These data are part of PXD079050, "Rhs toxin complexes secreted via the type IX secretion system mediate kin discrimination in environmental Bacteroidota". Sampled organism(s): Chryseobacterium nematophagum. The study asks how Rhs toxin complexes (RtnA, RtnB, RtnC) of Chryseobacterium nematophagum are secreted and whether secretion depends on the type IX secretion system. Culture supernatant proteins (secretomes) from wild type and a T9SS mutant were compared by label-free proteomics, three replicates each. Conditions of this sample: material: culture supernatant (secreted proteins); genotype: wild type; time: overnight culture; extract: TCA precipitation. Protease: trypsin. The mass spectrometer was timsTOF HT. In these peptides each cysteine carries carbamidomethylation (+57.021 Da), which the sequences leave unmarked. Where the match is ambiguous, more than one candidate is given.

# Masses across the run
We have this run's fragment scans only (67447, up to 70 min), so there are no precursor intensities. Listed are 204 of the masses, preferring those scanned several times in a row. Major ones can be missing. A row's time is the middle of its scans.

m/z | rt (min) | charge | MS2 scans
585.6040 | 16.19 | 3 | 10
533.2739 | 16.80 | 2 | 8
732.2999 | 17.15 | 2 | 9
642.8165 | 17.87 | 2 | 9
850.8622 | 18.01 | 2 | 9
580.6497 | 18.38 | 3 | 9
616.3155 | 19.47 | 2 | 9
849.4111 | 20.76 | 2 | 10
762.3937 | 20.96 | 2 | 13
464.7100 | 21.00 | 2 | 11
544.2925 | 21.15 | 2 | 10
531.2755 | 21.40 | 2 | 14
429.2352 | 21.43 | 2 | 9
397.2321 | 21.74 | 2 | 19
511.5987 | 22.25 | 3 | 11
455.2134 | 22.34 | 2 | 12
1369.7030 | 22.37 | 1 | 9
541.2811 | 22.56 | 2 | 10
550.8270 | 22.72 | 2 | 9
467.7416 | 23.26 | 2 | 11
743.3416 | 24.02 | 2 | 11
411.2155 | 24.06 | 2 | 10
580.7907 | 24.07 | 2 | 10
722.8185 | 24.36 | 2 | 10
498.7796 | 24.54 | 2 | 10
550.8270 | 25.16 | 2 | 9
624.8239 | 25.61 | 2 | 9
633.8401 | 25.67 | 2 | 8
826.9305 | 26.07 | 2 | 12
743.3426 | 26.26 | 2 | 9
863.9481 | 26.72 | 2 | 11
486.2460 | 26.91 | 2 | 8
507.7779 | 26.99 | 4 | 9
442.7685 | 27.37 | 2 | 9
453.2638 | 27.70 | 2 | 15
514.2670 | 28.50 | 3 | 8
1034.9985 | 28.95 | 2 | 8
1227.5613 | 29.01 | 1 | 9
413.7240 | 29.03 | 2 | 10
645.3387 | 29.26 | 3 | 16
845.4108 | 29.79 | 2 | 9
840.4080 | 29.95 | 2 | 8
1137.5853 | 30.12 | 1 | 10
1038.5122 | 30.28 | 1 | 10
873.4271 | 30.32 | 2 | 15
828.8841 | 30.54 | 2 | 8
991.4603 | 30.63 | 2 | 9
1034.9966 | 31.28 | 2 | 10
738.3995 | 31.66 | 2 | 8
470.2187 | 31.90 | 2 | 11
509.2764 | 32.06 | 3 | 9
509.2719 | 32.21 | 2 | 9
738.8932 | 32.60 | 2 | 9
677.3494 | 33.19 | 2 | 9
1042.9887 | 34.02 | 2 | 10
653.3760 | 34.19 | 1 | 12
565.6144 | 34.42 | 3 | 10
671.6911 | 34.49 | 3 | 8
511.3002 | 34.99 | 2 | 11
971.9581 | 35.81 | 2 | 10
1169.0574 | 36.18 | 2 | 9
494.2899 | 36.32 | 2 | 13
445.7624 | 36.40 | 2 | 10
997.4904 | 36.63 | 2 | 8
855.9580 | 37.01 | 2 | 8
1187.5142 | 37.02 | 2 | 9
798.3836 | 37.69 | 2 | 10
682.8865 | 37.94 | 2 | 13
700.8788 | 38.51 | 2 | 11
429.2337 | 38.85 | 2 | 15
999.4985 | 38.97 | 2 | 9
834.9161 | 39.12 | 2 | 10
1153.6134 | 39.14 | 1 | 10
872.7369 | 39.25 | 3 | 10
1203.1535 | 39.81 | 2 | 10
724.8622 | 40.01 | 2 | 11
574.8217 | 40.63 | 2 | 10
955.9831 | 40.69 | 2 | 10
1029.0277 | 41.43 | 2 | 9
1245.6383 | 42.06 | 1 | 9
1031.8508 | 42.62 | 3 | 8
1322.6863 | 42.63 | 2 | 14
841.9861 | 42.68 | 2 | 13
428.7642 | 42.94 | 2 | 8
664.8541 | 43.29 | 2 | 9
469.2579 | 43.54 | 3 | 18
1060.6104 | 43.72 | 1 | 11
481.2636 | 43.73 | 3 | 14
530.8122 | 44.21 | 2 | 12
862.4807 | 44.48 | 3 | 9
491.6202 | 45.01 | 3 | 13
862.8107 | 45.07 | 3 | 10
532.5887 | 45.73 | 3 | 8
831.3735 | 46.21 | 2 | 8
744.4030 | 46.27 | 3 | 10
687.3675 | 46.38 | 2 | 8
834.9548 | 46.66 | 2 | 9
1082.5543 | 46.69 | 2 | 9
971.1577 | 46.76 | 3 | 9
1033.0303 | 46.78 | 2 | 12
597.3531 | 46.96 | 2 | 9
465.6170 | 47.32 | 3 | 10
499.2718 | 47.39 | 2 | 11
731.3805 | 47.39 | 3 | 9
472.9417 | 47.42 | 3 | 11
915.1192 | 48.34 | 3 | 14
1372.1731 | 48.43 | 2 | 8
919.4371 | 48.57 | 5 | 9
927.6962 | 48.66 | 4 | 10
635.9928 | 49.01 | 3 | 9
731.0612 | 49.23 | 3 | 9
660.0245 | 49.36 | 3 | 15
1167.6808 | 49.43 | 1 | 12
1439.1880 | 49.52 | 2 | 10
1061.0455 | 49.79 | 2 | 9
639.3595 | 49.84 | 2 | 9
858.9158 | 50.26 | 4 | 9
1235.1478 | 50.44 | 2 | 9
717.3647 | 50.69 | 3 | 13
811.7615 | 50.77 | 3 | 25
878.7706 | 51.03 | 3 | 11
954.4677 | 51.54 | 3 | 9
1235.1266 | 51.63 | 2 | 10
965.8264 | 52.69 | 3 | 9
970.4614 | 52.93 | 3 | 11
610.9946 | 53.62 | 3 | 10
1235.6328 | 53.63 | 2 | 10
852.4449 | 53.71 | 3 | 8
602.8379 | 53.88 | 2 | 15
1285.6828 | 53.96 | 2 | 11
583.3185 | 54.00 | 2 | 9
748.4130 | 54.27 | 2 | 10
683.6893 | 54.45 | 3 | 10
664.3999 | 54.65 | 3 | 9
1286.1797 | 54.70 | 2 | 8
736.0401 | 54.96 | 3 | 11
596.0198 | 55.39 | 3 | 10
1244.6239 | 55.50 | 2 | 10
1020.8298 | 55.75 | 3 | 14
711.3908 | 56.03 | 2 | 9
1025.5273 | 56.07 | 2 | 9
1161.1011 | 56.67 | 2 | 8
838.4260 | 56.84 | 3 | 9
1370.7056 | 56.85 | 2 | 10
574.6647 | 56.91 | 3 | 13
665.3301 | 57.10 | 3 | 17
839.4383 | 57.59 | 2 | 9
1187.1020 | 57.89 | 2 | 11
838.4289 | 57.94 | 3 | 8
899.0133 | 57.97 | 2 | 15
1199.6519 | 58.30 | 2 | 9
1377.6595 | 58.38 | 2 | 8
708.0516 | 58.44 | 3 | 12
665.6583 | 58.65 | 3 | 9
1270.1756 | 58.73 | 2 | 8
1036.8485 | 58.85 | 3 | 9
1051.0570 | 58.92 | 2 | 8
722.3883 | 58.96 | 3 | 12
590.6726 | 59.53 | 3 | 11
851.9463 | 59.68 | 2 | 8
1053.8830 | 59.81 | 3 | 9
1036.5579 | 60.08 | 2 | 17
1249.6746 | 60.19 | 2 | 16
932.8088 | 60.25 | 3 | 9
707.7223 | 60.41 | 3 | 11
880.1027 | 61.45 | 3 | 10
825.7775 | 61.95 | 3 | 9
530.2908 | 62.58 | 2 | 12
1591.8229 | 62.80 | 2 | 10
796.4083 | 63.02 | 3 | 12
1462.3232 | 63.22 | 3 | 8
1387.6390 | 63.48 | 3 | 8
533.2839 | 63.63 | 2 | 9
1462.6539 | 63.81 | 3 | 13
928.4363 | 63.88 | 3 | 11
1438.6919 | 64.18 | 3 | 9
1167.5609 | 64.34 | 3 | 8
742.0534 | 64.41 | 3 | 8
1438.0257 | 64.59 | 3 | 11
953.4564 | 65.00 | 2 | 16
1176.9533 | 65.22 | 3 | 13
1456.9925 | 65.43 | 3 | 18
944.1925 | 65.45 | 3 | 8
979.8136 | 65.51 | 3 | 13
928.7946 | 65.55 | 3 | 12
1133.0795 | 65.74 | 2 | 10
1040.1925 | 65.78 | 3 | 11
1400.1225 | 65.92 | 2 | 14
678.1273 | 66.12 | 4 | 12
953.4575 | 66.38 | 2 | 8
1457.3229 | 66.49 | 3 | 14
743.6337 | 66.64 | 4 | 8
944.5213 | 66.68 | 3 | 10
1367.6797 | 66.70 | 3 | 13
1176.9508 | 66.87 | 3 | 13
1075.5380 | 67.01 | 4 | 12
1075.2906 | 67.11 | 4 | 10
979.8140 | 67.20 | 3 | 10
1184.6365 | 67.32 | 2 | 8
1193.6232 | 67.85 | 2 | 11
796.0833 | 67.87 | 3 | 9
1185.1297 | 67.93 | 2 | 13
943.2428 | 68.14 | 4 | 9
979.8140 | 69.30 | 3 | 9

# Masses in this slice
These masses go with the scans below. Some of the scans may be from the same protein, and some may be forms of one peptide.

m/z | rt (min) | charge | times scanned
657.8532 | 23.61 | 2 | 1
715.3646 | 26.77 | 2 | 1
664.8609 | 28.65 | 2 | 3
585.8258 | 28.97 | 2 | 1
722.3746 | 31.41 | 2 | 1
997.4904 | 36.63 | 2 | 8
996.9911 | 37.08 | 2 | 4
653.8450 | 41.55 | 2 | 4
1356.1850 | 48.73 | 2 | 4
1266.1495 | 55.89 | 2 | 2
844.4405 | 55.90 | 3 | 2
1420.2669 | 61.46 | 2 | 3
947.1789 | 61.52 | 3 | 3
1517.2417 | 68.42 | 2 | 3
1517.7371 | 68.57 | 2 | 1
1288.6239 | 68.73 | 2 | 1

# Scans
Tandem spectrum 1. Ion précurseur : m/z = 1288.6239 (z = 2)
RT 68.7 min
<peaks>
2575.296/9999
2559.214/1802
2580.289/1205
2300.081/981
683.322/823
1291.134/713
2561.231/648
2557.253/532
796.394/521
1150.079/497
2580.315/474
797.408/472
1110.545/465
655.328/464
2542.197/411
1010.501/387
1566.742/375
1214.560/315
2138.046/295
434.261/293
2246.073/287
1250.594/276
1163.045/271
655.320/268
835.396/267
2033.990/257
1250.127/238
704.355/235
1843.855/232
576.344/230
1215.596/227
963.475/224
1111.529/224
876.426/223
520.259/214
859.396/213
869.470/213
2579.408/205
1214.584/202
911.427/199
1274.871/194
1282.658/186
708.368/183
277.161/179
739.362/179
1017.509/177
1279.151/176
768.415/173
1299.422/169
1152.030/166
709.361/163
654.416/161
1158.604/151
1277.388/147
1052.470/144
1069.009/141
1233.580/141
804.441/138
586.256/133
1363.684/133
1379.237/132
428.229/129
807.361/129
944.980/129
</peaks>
Interpreted peaks: 434.26 = y4; 576.34 = y6; 876.43 = y9; 963.48 = y10; 1110.55 = y11; 1566.74 = y16; 1069.01 = y21^2; 2300.08 = y22; 683.32 = b5; 796.39 = b6; 911.43 = b7; 1010.50 = b8; 655.32 = a5
Putative IDs: {"YLYGWIDVNGDGIFSGNEAATVSK": "very likely"}
Source protein: GEVED domain-containing protein (D1632_14010, A0A3M7L7G9)

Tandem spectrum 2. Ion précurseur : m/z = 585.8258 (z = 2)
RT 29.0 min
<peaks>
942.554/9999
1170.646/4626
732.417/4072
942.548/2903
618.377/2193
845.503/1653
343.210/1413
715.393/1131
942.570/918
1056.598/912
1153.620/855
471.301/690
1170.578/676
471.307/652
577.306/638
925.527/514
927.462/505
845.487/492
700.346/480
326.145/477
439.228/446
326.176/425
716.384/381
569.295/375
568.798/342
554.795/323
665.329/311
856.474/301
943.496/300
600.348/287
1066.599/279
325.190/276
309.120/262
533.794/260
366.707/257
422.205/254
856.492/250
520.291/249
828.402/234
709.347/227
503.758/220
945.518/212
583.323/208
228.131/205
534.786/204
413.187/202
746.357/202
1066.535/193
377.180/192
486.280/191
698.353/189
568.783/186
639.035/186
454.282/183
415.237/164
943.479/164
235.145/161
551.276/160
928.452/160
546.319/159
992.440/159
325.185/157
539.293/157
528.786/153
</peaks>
Interpreted peaks: 343.21 = y3; 471.30 = y4; 618.38 = y5; 732.42 = y6; 366.71 = y6^2; 845.50 = y7; 942.55 = y8; 1056.60 = y9; 326.15 = b3; 439.23 = b4; 700.35 = b6; 326.18 = y3-NH3; 454.28 = y4-NH3; 715.39 = y6-NH3; 925.53 = y8-NH3; 520.29 = y9-NH3^2; 309.12 = b3-NH3; 422.21 = b4-NH3; 577.31 = precursor-NH3^2; 1170.65 = precursor; 325.19 = int. NPL; 600.35 = int. PLNFK
Putative IDs: {"NNPLNFKPAR": "near certain"}
Source protein: GEVED domain-containing protein (D1632_14010, A0A3M7L7G9)

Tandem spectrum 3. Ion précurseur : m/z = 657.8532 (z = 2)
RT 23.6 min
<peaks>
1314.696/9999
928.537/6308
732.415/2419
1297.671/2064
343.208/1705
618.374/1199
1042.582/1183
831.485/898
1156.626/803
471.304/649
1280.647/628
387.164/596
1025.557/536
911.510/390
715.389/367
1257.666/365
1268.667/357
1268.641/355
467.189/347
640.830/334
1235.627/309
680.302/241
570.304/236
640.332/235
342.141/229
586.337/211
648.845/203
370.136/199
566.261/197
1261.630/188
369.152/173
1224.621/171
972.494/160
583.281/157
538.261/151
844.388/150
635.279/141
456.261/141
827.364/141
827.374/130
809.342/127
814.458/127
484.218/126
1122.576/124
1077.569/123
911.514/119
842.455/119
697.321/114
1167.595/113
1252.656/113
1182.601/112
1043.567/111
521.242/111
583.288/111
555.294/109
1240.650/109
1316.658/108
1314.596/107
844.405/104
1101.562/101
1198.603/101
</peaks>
Interpreted peaks: 343.21 = y3; 471.30 = y4; 618.37 = y5; 732.42 = y6; 831.49 = y7; 928.54 = y8; 1042.58 = y9; 1156.63 = y10; 1257.67 = y11; 387.16 = b4; 484.22 = b5; 583.28 = b6; 697.32 = b7; 844.39 = b8; 972.49 = b9; 715.39 = y6-NH3; 814.46 = y7-NH3; 911.51 = y8-NH3; 456.26 = y8-NH3^2; 1025.56 = y9-NH3; 570.30 = y10-NH3^2; 1240.65 = y11-NH3; 369.15 = b4-H2O; 370.14 = b4-NH3; 467.19 = b5-NH3; 566.26 = b6-NH3; 680.30 = b7-NH3; 827.36 = b8-NH3; 1122.58 = b11-H2O; 648.85 = precursor-H2O^2; 1314.70 = precursor; 586.34 = int. PVNFK
Putative IDs: {"GTNNPVNFKPAR": "near certain"}
Source protein: GEVED domain-containing protein (D1632_14010, A0A3M7L7G9)

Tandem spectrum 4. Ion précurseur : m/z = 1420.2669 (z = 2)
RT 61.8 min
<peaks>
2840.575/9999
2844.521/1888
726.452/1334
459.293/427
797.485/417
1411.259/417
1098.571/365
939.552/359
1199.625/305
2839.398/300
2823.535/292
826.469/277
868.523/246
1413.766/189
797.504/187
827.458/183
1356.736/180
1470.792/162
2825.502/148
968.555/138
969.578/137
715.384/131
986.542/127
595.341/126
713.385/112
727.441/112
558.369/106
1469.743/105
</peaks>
Interpreted peaks: 459.29 = y5; 558.37 = y6; 726.45 = y8; 797.49 = y9; 868.52 = y10; 969.58 = y11; 713.39 = b7; 826.47 = b8; 939.55 = b9; 1411.26 = precursor-H2O^2
Putative IDs: {"IINASDVLILNWESSNTTAAPAVLAAGK": "very likely"}
Source protein: GEVED domain-containing protein (D1632_14010, A0A3M7L7G9)

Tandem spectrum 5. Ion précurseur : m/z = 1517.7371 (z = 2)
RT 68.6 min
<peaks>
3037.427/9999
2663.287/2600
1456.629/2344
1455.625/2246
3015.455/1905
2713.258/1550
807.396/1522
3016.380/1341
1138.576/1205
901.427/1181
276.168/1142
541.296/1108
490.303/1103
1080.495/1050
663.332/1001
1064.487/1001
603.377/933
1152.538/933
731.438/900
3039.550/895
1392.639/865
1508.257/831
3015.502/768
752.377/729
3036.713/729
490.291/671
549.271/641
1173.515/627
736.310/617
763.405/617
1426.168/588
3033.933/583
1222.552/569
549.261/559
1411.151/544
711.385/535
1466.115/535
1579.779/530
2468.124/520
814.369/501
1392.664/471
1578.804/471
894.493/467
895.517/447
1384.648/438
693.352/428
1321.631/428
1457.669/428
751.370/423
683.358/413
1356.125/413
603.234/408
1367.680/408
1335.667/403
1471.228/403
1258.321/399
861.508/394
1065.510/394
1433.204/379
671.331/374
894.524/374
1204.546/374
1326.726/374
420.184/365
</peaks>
Interpreted peaks: 276.17 = y2; 490.30 = y4; 603.38 = y5; 731.44 = y6; 894.49 = y7; 1138.58 = y9; 2663.29 = y25; 541.30 = b6; 901.43 = b10; 1064.49 = b11; 1222.55 = b13; 1321.63 = b14; 1392.66 = b15; 1204.55 = b13-H2O; 1508.26 = precursor-H2O^2
Putative IDs: {"AIADGLSTGDYGTVAFAGEVEDYQLTITR selected as M+1": "very likely"}
Source protein: GEVED domain-containing protein (D1632_14010, A0A3M7L7G9)

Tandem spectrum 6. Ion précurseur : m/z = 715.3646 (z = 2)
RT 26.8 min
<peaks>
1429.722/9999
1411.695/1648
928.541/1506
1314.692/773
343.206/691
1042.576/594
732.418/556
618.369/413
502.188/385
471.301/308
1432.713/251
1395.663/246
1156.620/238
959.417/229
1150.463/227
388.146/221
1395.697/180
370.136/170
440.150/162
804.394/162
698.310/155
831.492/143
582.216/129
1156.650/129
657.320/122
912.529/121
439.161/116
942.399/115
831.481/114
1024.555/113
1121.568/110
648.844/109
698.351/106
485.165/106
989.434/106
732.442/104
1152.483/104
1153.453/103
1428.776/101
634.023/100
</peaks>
Against scan 3, the neutral mass is about 115.02 Da heavier. The peaks in common include that scan's y3, y4, y5, y6, y7, y8, y9 and y10. Moved by the same mass: scan 3's b4 to 502.19 (b5 here), b6 to 698.31 (b7 here), b8 to 959.42 (b9 here).
Interpreted peaks: 343.21 = y3; 471.30 = y4; 618.37 = y5; 732.42 = y6; 831.48 = y7; 928.54 = y8; 1042.58 = y9; 1156.62 = y10; 1314.69 = y12; 388.15 = b4; 502.19 = b5; 698.31 = b7; 959.42 = b9; 648.84 = y12-H2O^2; 370.14 = b4-H2O; 485.17 = b5-NH3; 582.22 = b6-NH3; 942.40 = b9-NH3; 1429.72 = precursor
Putative IDs: {"DGTNNPVNFKPAR": "near certain"}
Source protein: GEVED domain-containing protein (D1632_14010, A0A3M7L7G9)

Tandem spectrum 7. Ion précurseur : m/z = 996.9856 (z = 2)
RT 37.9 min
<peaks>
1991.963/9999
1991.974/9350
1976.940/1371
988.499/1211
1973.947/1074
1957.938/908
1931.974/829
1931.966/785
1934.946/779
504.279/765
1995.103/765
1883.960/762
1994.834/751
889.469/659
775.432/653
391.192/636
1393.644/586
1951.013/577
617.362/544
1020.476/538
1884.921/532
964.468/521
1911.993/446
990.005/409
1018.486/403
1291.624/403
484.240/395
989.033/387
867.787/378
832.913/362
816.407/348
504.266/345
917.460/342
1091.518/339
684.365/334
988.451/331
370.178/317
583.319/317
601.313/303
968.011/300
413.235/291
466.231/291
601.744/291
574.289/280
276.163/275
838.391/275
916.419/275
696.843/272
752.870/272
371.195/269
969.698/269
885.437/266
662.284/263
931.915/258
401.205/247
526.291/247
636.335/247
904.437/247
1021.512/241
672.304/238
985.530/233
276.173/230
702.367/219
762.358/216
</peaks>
Interpreted peaks: 276.16 = y2; 391.19 = y3; 504.28 = y4; 617.36 = y5; 775.43 = y7; 889.47 = y8; 1291.62 = y12; 696.84 = y13^2; 401.21 = b4; 601.31 = b6; 702.37 = b7; 816.41 = b8; 583.32 = b6-H2O; 684.37 = b7-H2O; 885.44 = b9-H2O; 988.50 = precursor-NH3^2
Putative IDs: {"VSDVSLTNSNSNGTLIDTR": "very likely"}
Source protein: GEVED domain-containing protein (D1632_14010, A0A3M7L7G9)

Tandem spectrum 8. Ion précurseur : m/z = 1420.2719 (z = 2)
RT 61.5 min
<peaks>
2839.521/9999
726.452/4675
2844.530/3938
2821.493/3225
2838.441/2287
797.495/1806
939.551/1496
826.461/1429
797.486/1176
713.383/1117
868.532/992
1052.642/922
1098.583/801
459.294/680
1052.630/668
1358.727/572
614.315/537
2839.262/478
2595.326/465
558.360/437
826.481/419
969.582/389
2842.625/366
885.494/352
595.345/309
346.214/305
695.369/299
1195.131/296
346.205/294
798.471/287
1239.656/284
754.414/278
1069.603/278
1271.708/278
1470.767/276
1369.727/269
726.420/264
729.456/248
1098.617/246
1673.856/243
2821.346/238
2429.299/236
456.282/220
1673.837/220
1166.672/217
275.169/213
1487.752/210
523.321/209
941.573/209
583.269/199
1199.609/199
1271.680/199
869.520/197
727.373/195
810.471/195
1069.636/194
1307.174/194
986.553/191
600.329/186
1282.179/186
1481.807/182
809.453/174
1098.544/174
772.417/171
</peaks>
Same precursor as scan 4 and at about the same time. Shared peaks include that scan's b8, b9, y5, y6, y8, y9, y10 and y11.
Interpreted peaks: 275.17 = y3; 346.21 = y4; 459.29 = y5; 558.36 = y6; 726.45 = y8; 797.49 = y9; 868.53 = y10; 969.58 = y11; 1271.71 = y14; 1358.73 = y15; 1487.75 = y16; 1673.86 = y17; 1307.17 = y26^2; 614.32 = b6; 713.38 = b7; 826.46 = b8; 939.55 = b9; 1052.63 = b10; 1166.67 = b11; 1481.81 = b13; 1470.77 = y16-NH3; 2595.33 = y26-H2O; 695.37 = b7-H2O; 809.45 = b8-NH3; 798.47 = a8; 2839.52 = precursor; 523.32 = int. PAVLAA
Putative IDs: {"IINASDVLILNWESSNTTAAPAVLAAGK": "near certain"}
Source protein: GEVED domain-containing protein (D1632_14010, A0A3M7L7G9)

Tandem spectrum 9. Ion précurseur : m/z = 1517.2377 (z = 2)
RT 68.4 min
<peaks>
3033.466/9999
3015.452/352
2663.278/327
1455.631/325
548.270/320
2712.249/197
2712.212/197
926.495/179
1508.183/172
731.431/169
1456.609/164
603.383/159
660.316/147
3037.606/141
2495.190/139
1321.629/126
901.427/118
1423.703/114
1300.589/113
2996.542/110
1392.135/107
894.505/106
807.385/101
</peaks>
Interpreted peaks: 603.38 = y5; 894.51 = y7; 1423.70 = y12; 2663.28 = y25; 901.43 = b10; 1321.63 = b14; 3033.47 = precursor
Putative IDs: {"AIADGLSTGDYGTVAFAGEVEDYQLTITR": "very likely"}
Source protein: GEVED domain-containing protein (D1632_14010, A0A3M7L7G9)

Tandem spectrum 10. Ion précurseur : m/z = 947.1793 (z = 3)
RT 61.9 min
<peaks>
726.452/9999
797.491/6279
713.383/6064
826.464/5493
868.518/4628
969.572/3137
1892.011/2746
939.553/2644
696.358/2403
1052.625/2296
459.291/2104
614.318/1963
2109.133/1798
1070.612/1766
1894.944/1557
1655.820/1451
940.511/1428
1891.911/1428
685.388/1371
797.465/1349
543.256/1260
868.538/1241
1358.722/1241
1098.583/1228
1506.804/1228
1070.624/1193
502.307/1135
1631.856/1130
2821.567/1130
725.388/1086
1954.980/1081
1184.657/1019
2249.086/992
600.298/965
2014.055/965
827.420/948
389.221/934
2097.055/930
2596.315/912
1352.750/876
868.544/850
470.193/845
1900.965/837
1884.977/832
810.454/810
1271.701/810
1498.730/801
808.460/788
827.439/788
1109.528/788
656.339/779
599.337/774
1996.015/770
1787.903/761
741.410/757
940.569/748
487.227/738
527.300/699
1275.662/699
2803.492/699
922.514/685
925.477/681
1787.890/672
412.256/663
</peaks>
Same neutral mass as scan 4, at another charge and at about the same time. Shared peaks include that scan's b7, b8, b9, y5, y8, y9, y10 and y11.
Interpreted peaks: 459.29 = y5; 726.45 = y8; 797.49 = y9; 868.52 = y10; 969.57 = y11; 1070.62 = y12; 1184.66 = y13; 1271.70 = y14; 1358.72 = y15; 1787.89 = y18; 1900.97 = y19; 2014.06 = y20; 412.26 = b4; 614.32 = b6; 713.38 = b7; 826.46 = b8; 939.55 = b9; 1052.63 = b10; 1352.75 = b12; 527.30 = y12-NH3^2; 1655.82 = y17-H2O; 1996.02 = y20-H2O; 2109.13 = y21-H2O; 2596.32 = y26-NH3; 696.36 = b7-NH3; 808.46 = b8-H2O; 922.51 = b9-NH3; 1954.98 = b18-NH3; 2097.06 = b20-NH3; 685.39 = a7; 543.26 = int. LNWE
Putative IDs: {"IINASDVLILNWESSNTTAAPAVLAAGK": "near certain"}
Source protein: GEVED domain-containing protein (D1632_14010, A0A3M7L7G9)

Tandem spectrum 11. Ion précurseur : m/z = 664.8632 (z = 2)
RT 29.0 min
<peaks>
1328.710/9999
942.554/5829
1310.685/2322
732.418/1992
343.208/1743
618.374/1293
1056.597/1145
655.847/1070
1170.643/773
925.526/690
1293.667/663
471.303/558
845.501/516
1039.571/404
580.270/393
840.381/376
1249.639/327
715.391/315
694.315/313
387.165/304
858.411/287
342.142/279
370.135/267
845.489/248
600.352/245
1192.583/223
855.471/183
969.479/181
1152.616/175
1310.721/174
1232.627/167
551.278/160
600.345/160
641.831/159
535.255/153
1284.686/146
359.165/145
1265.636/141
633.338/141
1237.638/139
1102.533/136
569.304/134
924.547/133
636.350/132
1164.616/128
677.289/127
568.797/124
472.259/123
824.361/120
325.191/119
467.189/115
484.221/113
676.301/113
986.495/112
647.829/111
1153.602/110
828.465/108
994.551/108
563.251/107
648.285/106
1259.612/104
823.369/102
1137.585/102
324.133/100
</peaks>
Relative to scan 2, the neutral mass is about 158.07 Da heavier. The peaks in common include scan 2's y3, y4, y5, y6, y7, y8 and y9. Shifted by that mass: that scan's b3 to 484.22 (b5 here), b6 to 858.41 (b8 here).
Interpreted peaks: 343.21 = y3; 471.30 = y4; 618.37 = y5; 732.42 = y6; 845.50 = y7; 942.55 = y8; 1056.60 = y9; 1170.64 = y10; 636.35 = y11^2; 387.17 = b4; 484.22 = b5; 858.41 = b8; 986.50 = b9; 715.39 = y6-NH3; 828.47 = y7-NH3; 925.53 = y8-NH3; 1039.57 = y9-NH3; 1153.60 = y10-NH3; 370.14 = b4-NH3; 467.19 = b5-NH3; 580.27 = b6-NH3; 694.32 = b7-NH3; 969.48 = b9-NH3; 1137.59 = b11-NH3; 568.80 = b11-H2O^2; 655.85 = precursor-H2O^2; 1328.71 = precursor; 325.19 = int. NPL; 472.26 = int. PLNF; 600.35 = int. PLNFK; 569.30 = b11-H2O^2+i
Putative IDs: {"GTNNPLNFKPAR": "near certain"}
Source protein: GEVED domain-containing protein (D1632_14010, A0A3M7L7G9)

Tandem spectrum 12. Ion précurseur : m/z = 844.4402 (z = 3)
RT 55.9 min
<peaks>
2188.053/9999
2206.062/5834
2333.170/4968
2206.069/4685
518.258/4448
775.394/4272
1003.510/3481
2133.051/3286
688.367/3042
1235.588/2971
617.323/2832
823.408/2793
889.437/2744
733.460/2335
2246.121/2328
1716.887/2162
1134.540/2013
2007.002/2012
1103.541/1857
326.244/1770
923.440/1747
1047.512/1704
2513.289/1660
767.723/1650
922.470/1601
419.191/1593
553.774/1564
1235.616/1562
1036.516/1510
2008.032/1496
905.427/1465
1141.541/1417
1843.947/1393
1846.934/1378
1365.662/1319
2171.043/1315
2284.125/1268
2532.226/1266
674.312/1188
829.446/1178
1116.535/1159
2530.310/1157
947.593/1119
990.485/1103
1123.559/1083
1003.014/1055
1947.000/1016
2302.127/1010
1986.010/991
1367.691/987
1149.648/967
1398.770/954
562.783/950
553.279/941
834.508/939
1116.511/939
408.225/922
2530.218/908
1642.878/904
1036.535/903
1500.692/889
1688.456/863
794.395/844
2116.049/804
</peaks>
Interpreted peaks: 419.19 = y3; 518.26 = y4; 617.32 = y5; 688.37 = y6; 775.39 = y7; 889.44 = y8; 990.49 = y9; 1047.51 = y10; 1134.54 = y11; 1235.59 = y12; 2206.06 = y22; 1103.54 = y22^2; 326.24 = b3; 733.46 = b8; 834.51 = b9; 947.59 = b10; 1149.65 = b12; 1642.88 = b17; 1843.95 = b19; 1116.54 = y11-H2O; 2188.05 = y22-H2O; 2302.13 = y23-NH3; 408.23 = int. PGPGV
Putative IDs: {"LVLPGPGVTISDFTSGTNSAVVDER": "near certain"}
Source protein: GEVED domain-containing protein (D1632_14010, A0A3M7L7G9)
Probably co-isolated: FREAGNFTISLEGTEGLFSNGQAIYLYDKK (4+), giving 829.45 = y6; 923.44 = b8; 1036.52 = b9; 1123.56 = b10; 1716.89 = y15; 1947.00 = y17; 2133.05 = y19; 2171.04 = b20; 2246.12 = y20; 2333.17 = y21

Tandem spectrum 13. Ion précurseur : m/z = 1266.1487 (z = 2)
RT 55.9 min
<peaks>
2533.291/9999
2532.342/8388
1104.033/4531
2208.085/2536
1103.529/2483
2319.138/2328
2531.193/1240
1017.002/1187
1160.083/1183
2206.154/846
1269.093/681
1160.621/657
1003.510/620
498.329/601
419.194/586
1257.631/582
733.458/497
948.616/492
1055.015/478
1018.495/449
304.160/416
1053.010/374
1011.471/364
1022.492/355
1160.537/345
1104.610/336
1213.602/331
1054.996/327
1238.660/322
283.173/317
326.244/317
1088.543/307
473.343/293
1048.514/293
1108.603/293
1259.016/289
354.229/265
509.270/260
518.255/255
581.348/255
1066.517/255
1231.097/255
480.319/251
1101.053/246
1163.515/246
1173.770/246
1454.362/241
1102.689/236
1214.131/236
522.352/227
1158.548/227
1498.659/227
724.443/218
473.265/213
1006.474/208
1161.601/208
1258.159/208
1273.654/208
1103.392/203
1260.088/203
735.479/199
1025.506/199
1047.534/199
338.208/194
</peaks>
Same neutral mass as scan 12, at another charge and at about the same time. Recurring here: that scan's b3, b8, y3, y4 and y22^2.
Interpreted peaks: 304.16 = y2; 419.19 = y3; 518.26 = y4; 1055.02 = y21^2; 1103.53 = y22^2; 2319.14 = y23; 1160.08 = y23^2; 326.24 = b3; 480.32 = b5; 733.46 = b8; 1257.63 = precursor-NH3^2; 1104.03 = y22^2+i
Putative IDs: {"LVLPGPGVTISDFTSGTNSAVVDER": "very likely"}
Source protein: GEVED domain-containing protein (D1632_14010, A0A3M7L7G9)

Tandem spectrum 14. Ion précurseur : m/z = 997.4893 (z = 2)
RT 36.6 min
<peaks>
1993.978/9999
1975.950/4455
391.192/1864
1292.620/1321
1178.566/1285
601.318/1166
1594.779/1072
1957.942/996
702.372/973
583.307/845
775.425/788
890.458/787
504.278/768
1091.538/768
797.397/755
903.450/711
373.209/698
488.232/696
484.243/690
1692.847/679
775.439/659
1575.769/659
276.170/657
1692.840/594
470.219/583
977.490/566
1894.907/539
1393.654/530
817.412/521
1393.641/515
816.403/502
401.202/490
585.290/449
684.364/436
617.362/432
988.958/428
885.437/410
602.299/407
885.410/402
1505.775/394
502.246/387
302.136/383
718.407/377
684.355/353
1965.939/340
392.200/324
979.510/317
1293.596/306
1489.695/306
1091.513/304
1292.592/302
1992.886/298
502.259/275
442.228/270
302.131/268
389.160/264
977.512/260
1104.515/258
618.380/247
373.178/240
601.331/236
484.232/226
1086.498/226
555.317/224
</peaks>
Against scan 7, this peptide measures about 1.01 Da heavier. Recurring here: that scan's b6, b7, b8, y2, y3, y4, y5 and y7. Shifted by that mass: scan 7's y8 to 890.46, y12 to 1292.62.
Interpreted peaks: 276.17 = y2; 391.19 = y3; 504.28 = y4; 617.36 = y5; 718.41 = y6; 775.43 = y7; 890.46 = y8; 977.49 = y9; 1091.54 = y10; 1178.57 = y11; 1292.62 = y12; 1393.65 = y13; 797.40 = y15^2; 1692.84 = y16; 1894.91 = y18; 302.14 = b3; 401.20 = b4; 488.23 = b5; 601.32 = b6; 702.37 = b7; 816.40 = b8; 903.45 = b9; 1104.52 = b11; 373.18 = y3-H2O; 1489.70 = y14-NH3; 1575.77 = y15-H2O; 470.22 = b5-H2O; 583.31 = b6-H2O; 684.36 = b7-H2O; 885.44 = b9-H2O; 1086.50 = b11-H2O; 373.21 = a4; 988.96 = precursor-NH3^2; 1993.98 = precursor; 817.41 = b8+i
Putative IDs: {"VSDVSLTNSNSN(deam)GTLIDTR": "near certain"}
Source protein: GEVED domain-containing protein (D1632_14010, A0A3M7L7G9)

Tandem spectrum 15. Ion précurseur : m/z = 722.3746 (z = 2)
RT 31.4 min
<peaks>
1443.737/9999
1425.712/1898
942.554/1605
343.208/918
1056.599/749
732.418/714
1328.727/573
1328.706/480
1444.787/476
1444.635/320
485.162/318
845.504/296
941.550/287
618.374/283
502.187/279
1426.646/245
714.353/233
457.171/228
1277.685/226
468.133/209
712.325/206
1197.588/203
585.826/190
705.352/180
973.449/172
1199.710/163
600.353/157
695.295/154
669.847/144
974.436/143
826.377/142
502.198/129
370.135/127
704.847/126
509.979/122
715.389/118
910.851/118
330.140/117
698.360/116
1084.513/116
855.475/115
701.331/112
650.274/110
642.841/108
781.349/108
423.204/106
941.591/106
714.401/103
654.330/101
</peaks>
Relative to scan 11, the neutral mass is about 115.02 Da heavier. Recurring here: that scan's y3, y5, y6, y7, y8 and y9. Shifted by that mass: that scan's b4 to 502.19 (b5 here), b8 to 973.45 (b9 here).
Interpreted peaks: 343.21 = y3; 618.37 = y5; 732.42 = y6; 845.50 = y7; 942.55 = y8; 1056.60 = y9; 585.83 = y10^2; 1328.71 = y12; 502.19 = b5; 712.33 = b7; 826.38 = b8; 973.45 = b9; 715.39 = y6-NH3; 370.14 = b4-H2O; 485.16 = b5-NH3; 695.30 = b7-NH3; 1084.51 = b10-NH3; 1443.74 = precursor; 330.14 = int. TNN; 600.35 = int. PLNFK
Putative IDs: {"DGTNNPLNFKPAR": "near certain"}
Source protein: GEVED domain-containing protein (D1632_14010, A0A3M7L7G9)

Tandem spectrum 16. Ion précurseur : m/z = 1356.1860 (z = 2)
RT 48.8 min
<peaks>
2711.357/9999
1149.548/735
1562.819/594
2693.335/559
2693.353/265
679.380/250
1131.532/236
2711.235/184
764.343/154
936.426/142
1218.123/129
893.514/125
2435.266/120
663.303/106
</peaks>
Interpreted peaks: 679.38 = y6; 893.51 = y8; 1562.82 = y15; 2435.27 = y24; 1218.12 = y24^2; 663.30 = b6; 764.34 = b7; 936.43 = b9; 1149.55 = b11; 1131.53 = b11-H2O; 2711.36 = precursor
Putative IDs: {"FESGEITTANVPNNATTATLNFSLAK": "very likely"}
Source protein: GEVED domain-containing protein (D1632_14010, A0A3M7L7G9)

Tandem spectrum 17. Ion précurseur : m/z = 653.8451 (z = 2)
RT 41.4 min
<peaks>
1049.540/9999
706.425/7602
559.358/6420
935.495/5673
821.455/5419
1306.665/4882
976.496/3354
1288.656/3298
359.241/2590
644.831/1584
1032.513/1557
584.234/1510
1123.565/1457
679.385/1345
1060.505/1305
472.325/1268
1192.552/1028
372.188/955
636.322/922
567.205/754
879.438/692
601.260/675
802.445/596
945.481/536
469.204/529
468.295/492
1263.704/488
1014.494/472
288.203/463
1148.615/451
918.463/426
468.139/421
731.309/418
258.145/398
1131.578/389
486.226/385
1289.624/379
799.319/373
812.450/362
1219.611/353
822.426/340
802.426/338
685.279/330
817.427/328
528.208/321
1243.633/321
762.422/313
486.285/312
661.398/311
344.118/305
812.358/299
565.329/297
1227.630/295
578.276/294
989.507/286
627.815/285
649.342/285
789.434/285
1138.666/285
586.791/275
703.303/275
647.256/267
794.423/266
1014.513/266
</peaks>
Interpreted peaks: 288.20 = y2; 359.24 = y3; 472.33 = y4; 559.36 = y5; 706.43 = y6; 821.46 = y7; 935.50 = y8; 1049.54 = y9; 1148.62 = y10; 258.15 = b3; 372.19 = b4; 601.26 = b6; 918.46 = y8-NH3; 1032.51 = y9-NH3; 1131.58 = y10-NH3; 469.20 = b5-NH3; 584.23 = b6-NH3; 644.83 = precursor-H2O^2; 344.12 = int. NND
Putative IDs: {"TGVNNDFSIALR": "near certain"}
Source protein: GEVED domain-containing protein (D1632_14010, A0A3M7L7G9)

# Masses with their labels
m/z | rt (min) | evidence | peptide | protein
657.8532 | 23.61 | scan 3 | GTNNPVNFKPAR | GEVED domain-containing protein (A0A3M7L7G9)
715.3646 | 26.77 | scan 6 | DGTNNPVNFKPAR | GEVED domain-containing protein (A0A3M7L7G9)
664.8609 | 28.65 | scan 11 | GTNNPLNFKPAR | GEVED domain-containing protein (A0A3M7L7G9)
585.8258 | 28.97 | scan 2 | NNPLNFKPAR | GEVED domain-containing protein (A0A3M7L7G9)
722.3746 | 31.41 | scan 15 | DGTNNPLNFKPAR | GEVED domain-containing protein (A0A3M7L7G9)
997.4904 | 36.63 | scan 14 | VSDVSLTNSNSN(deam)GTLIDTR | GEVED domain-containing protein (A0A3M7L7G9)
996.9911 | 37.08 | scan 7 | VSDVSLTNSNSNGTLIDTR | GEVED domain-containing protein (A0A3M7L7G9)
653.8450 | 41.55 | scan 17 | TGVNNDFSIALR | GEVED domain-containing protein (A0A3M7L7G9)
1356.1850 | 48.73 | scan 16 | FESGEITTANVPNNATTATLNFSLAK | GEVED domain-containing protein (A0A3M7L7G9)
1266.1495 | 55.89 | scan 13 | LVLPGPGVTISDFTSGTNSAVVDER | GEVED domain-containing protein (A0A3M7L7G9)
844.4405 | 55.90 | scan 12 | LVLPGPGVTISDFTSGTNSAVVDER | GEVED domain-containing protein (A0A3M7L7G9)
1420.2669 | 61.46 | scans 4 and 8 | IINASDVLILNWESSNTTAAPAVLAAGK | GEVED domain-containing protein (A0A3M7L7G9)
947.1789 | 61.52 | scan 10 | IINASDVLILNWESSNTTAAPAVLAAGK | GEVED domain-containing protein (A0A3M7L7G9)
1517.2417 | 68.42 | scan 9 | AIADGLSTGDYGTVAFAGEVEDYQLTITR | GEVED domain-containing protein (A0A3M7L7G9)
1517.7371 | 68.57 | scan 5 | AIADGLSTGDYGTVAFAGEVEDYQLTITR selected as M+1 | GEVED domain-containing protein (A0A3M7L7G9)
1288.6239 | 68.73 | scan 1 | YLYGWIDVNGDGIFSGNEAATVSK | GEVED domain-containing protein (A0A3M7L7G9)

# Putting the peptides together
- Scans 1, 2, 3, 4, 5, 6, 7, 8, 9, 10, 11, 12, 13, 14, 15, 16 and 17: 12 peptides of GEVED domain-containing protein (D1632_14010, A0A3M7L7G9). These scans cover residues 74-86, 168-193, 235-263, 350-401, 408-426, 462-474, 524-535 and 598-622 of its 1961 residues.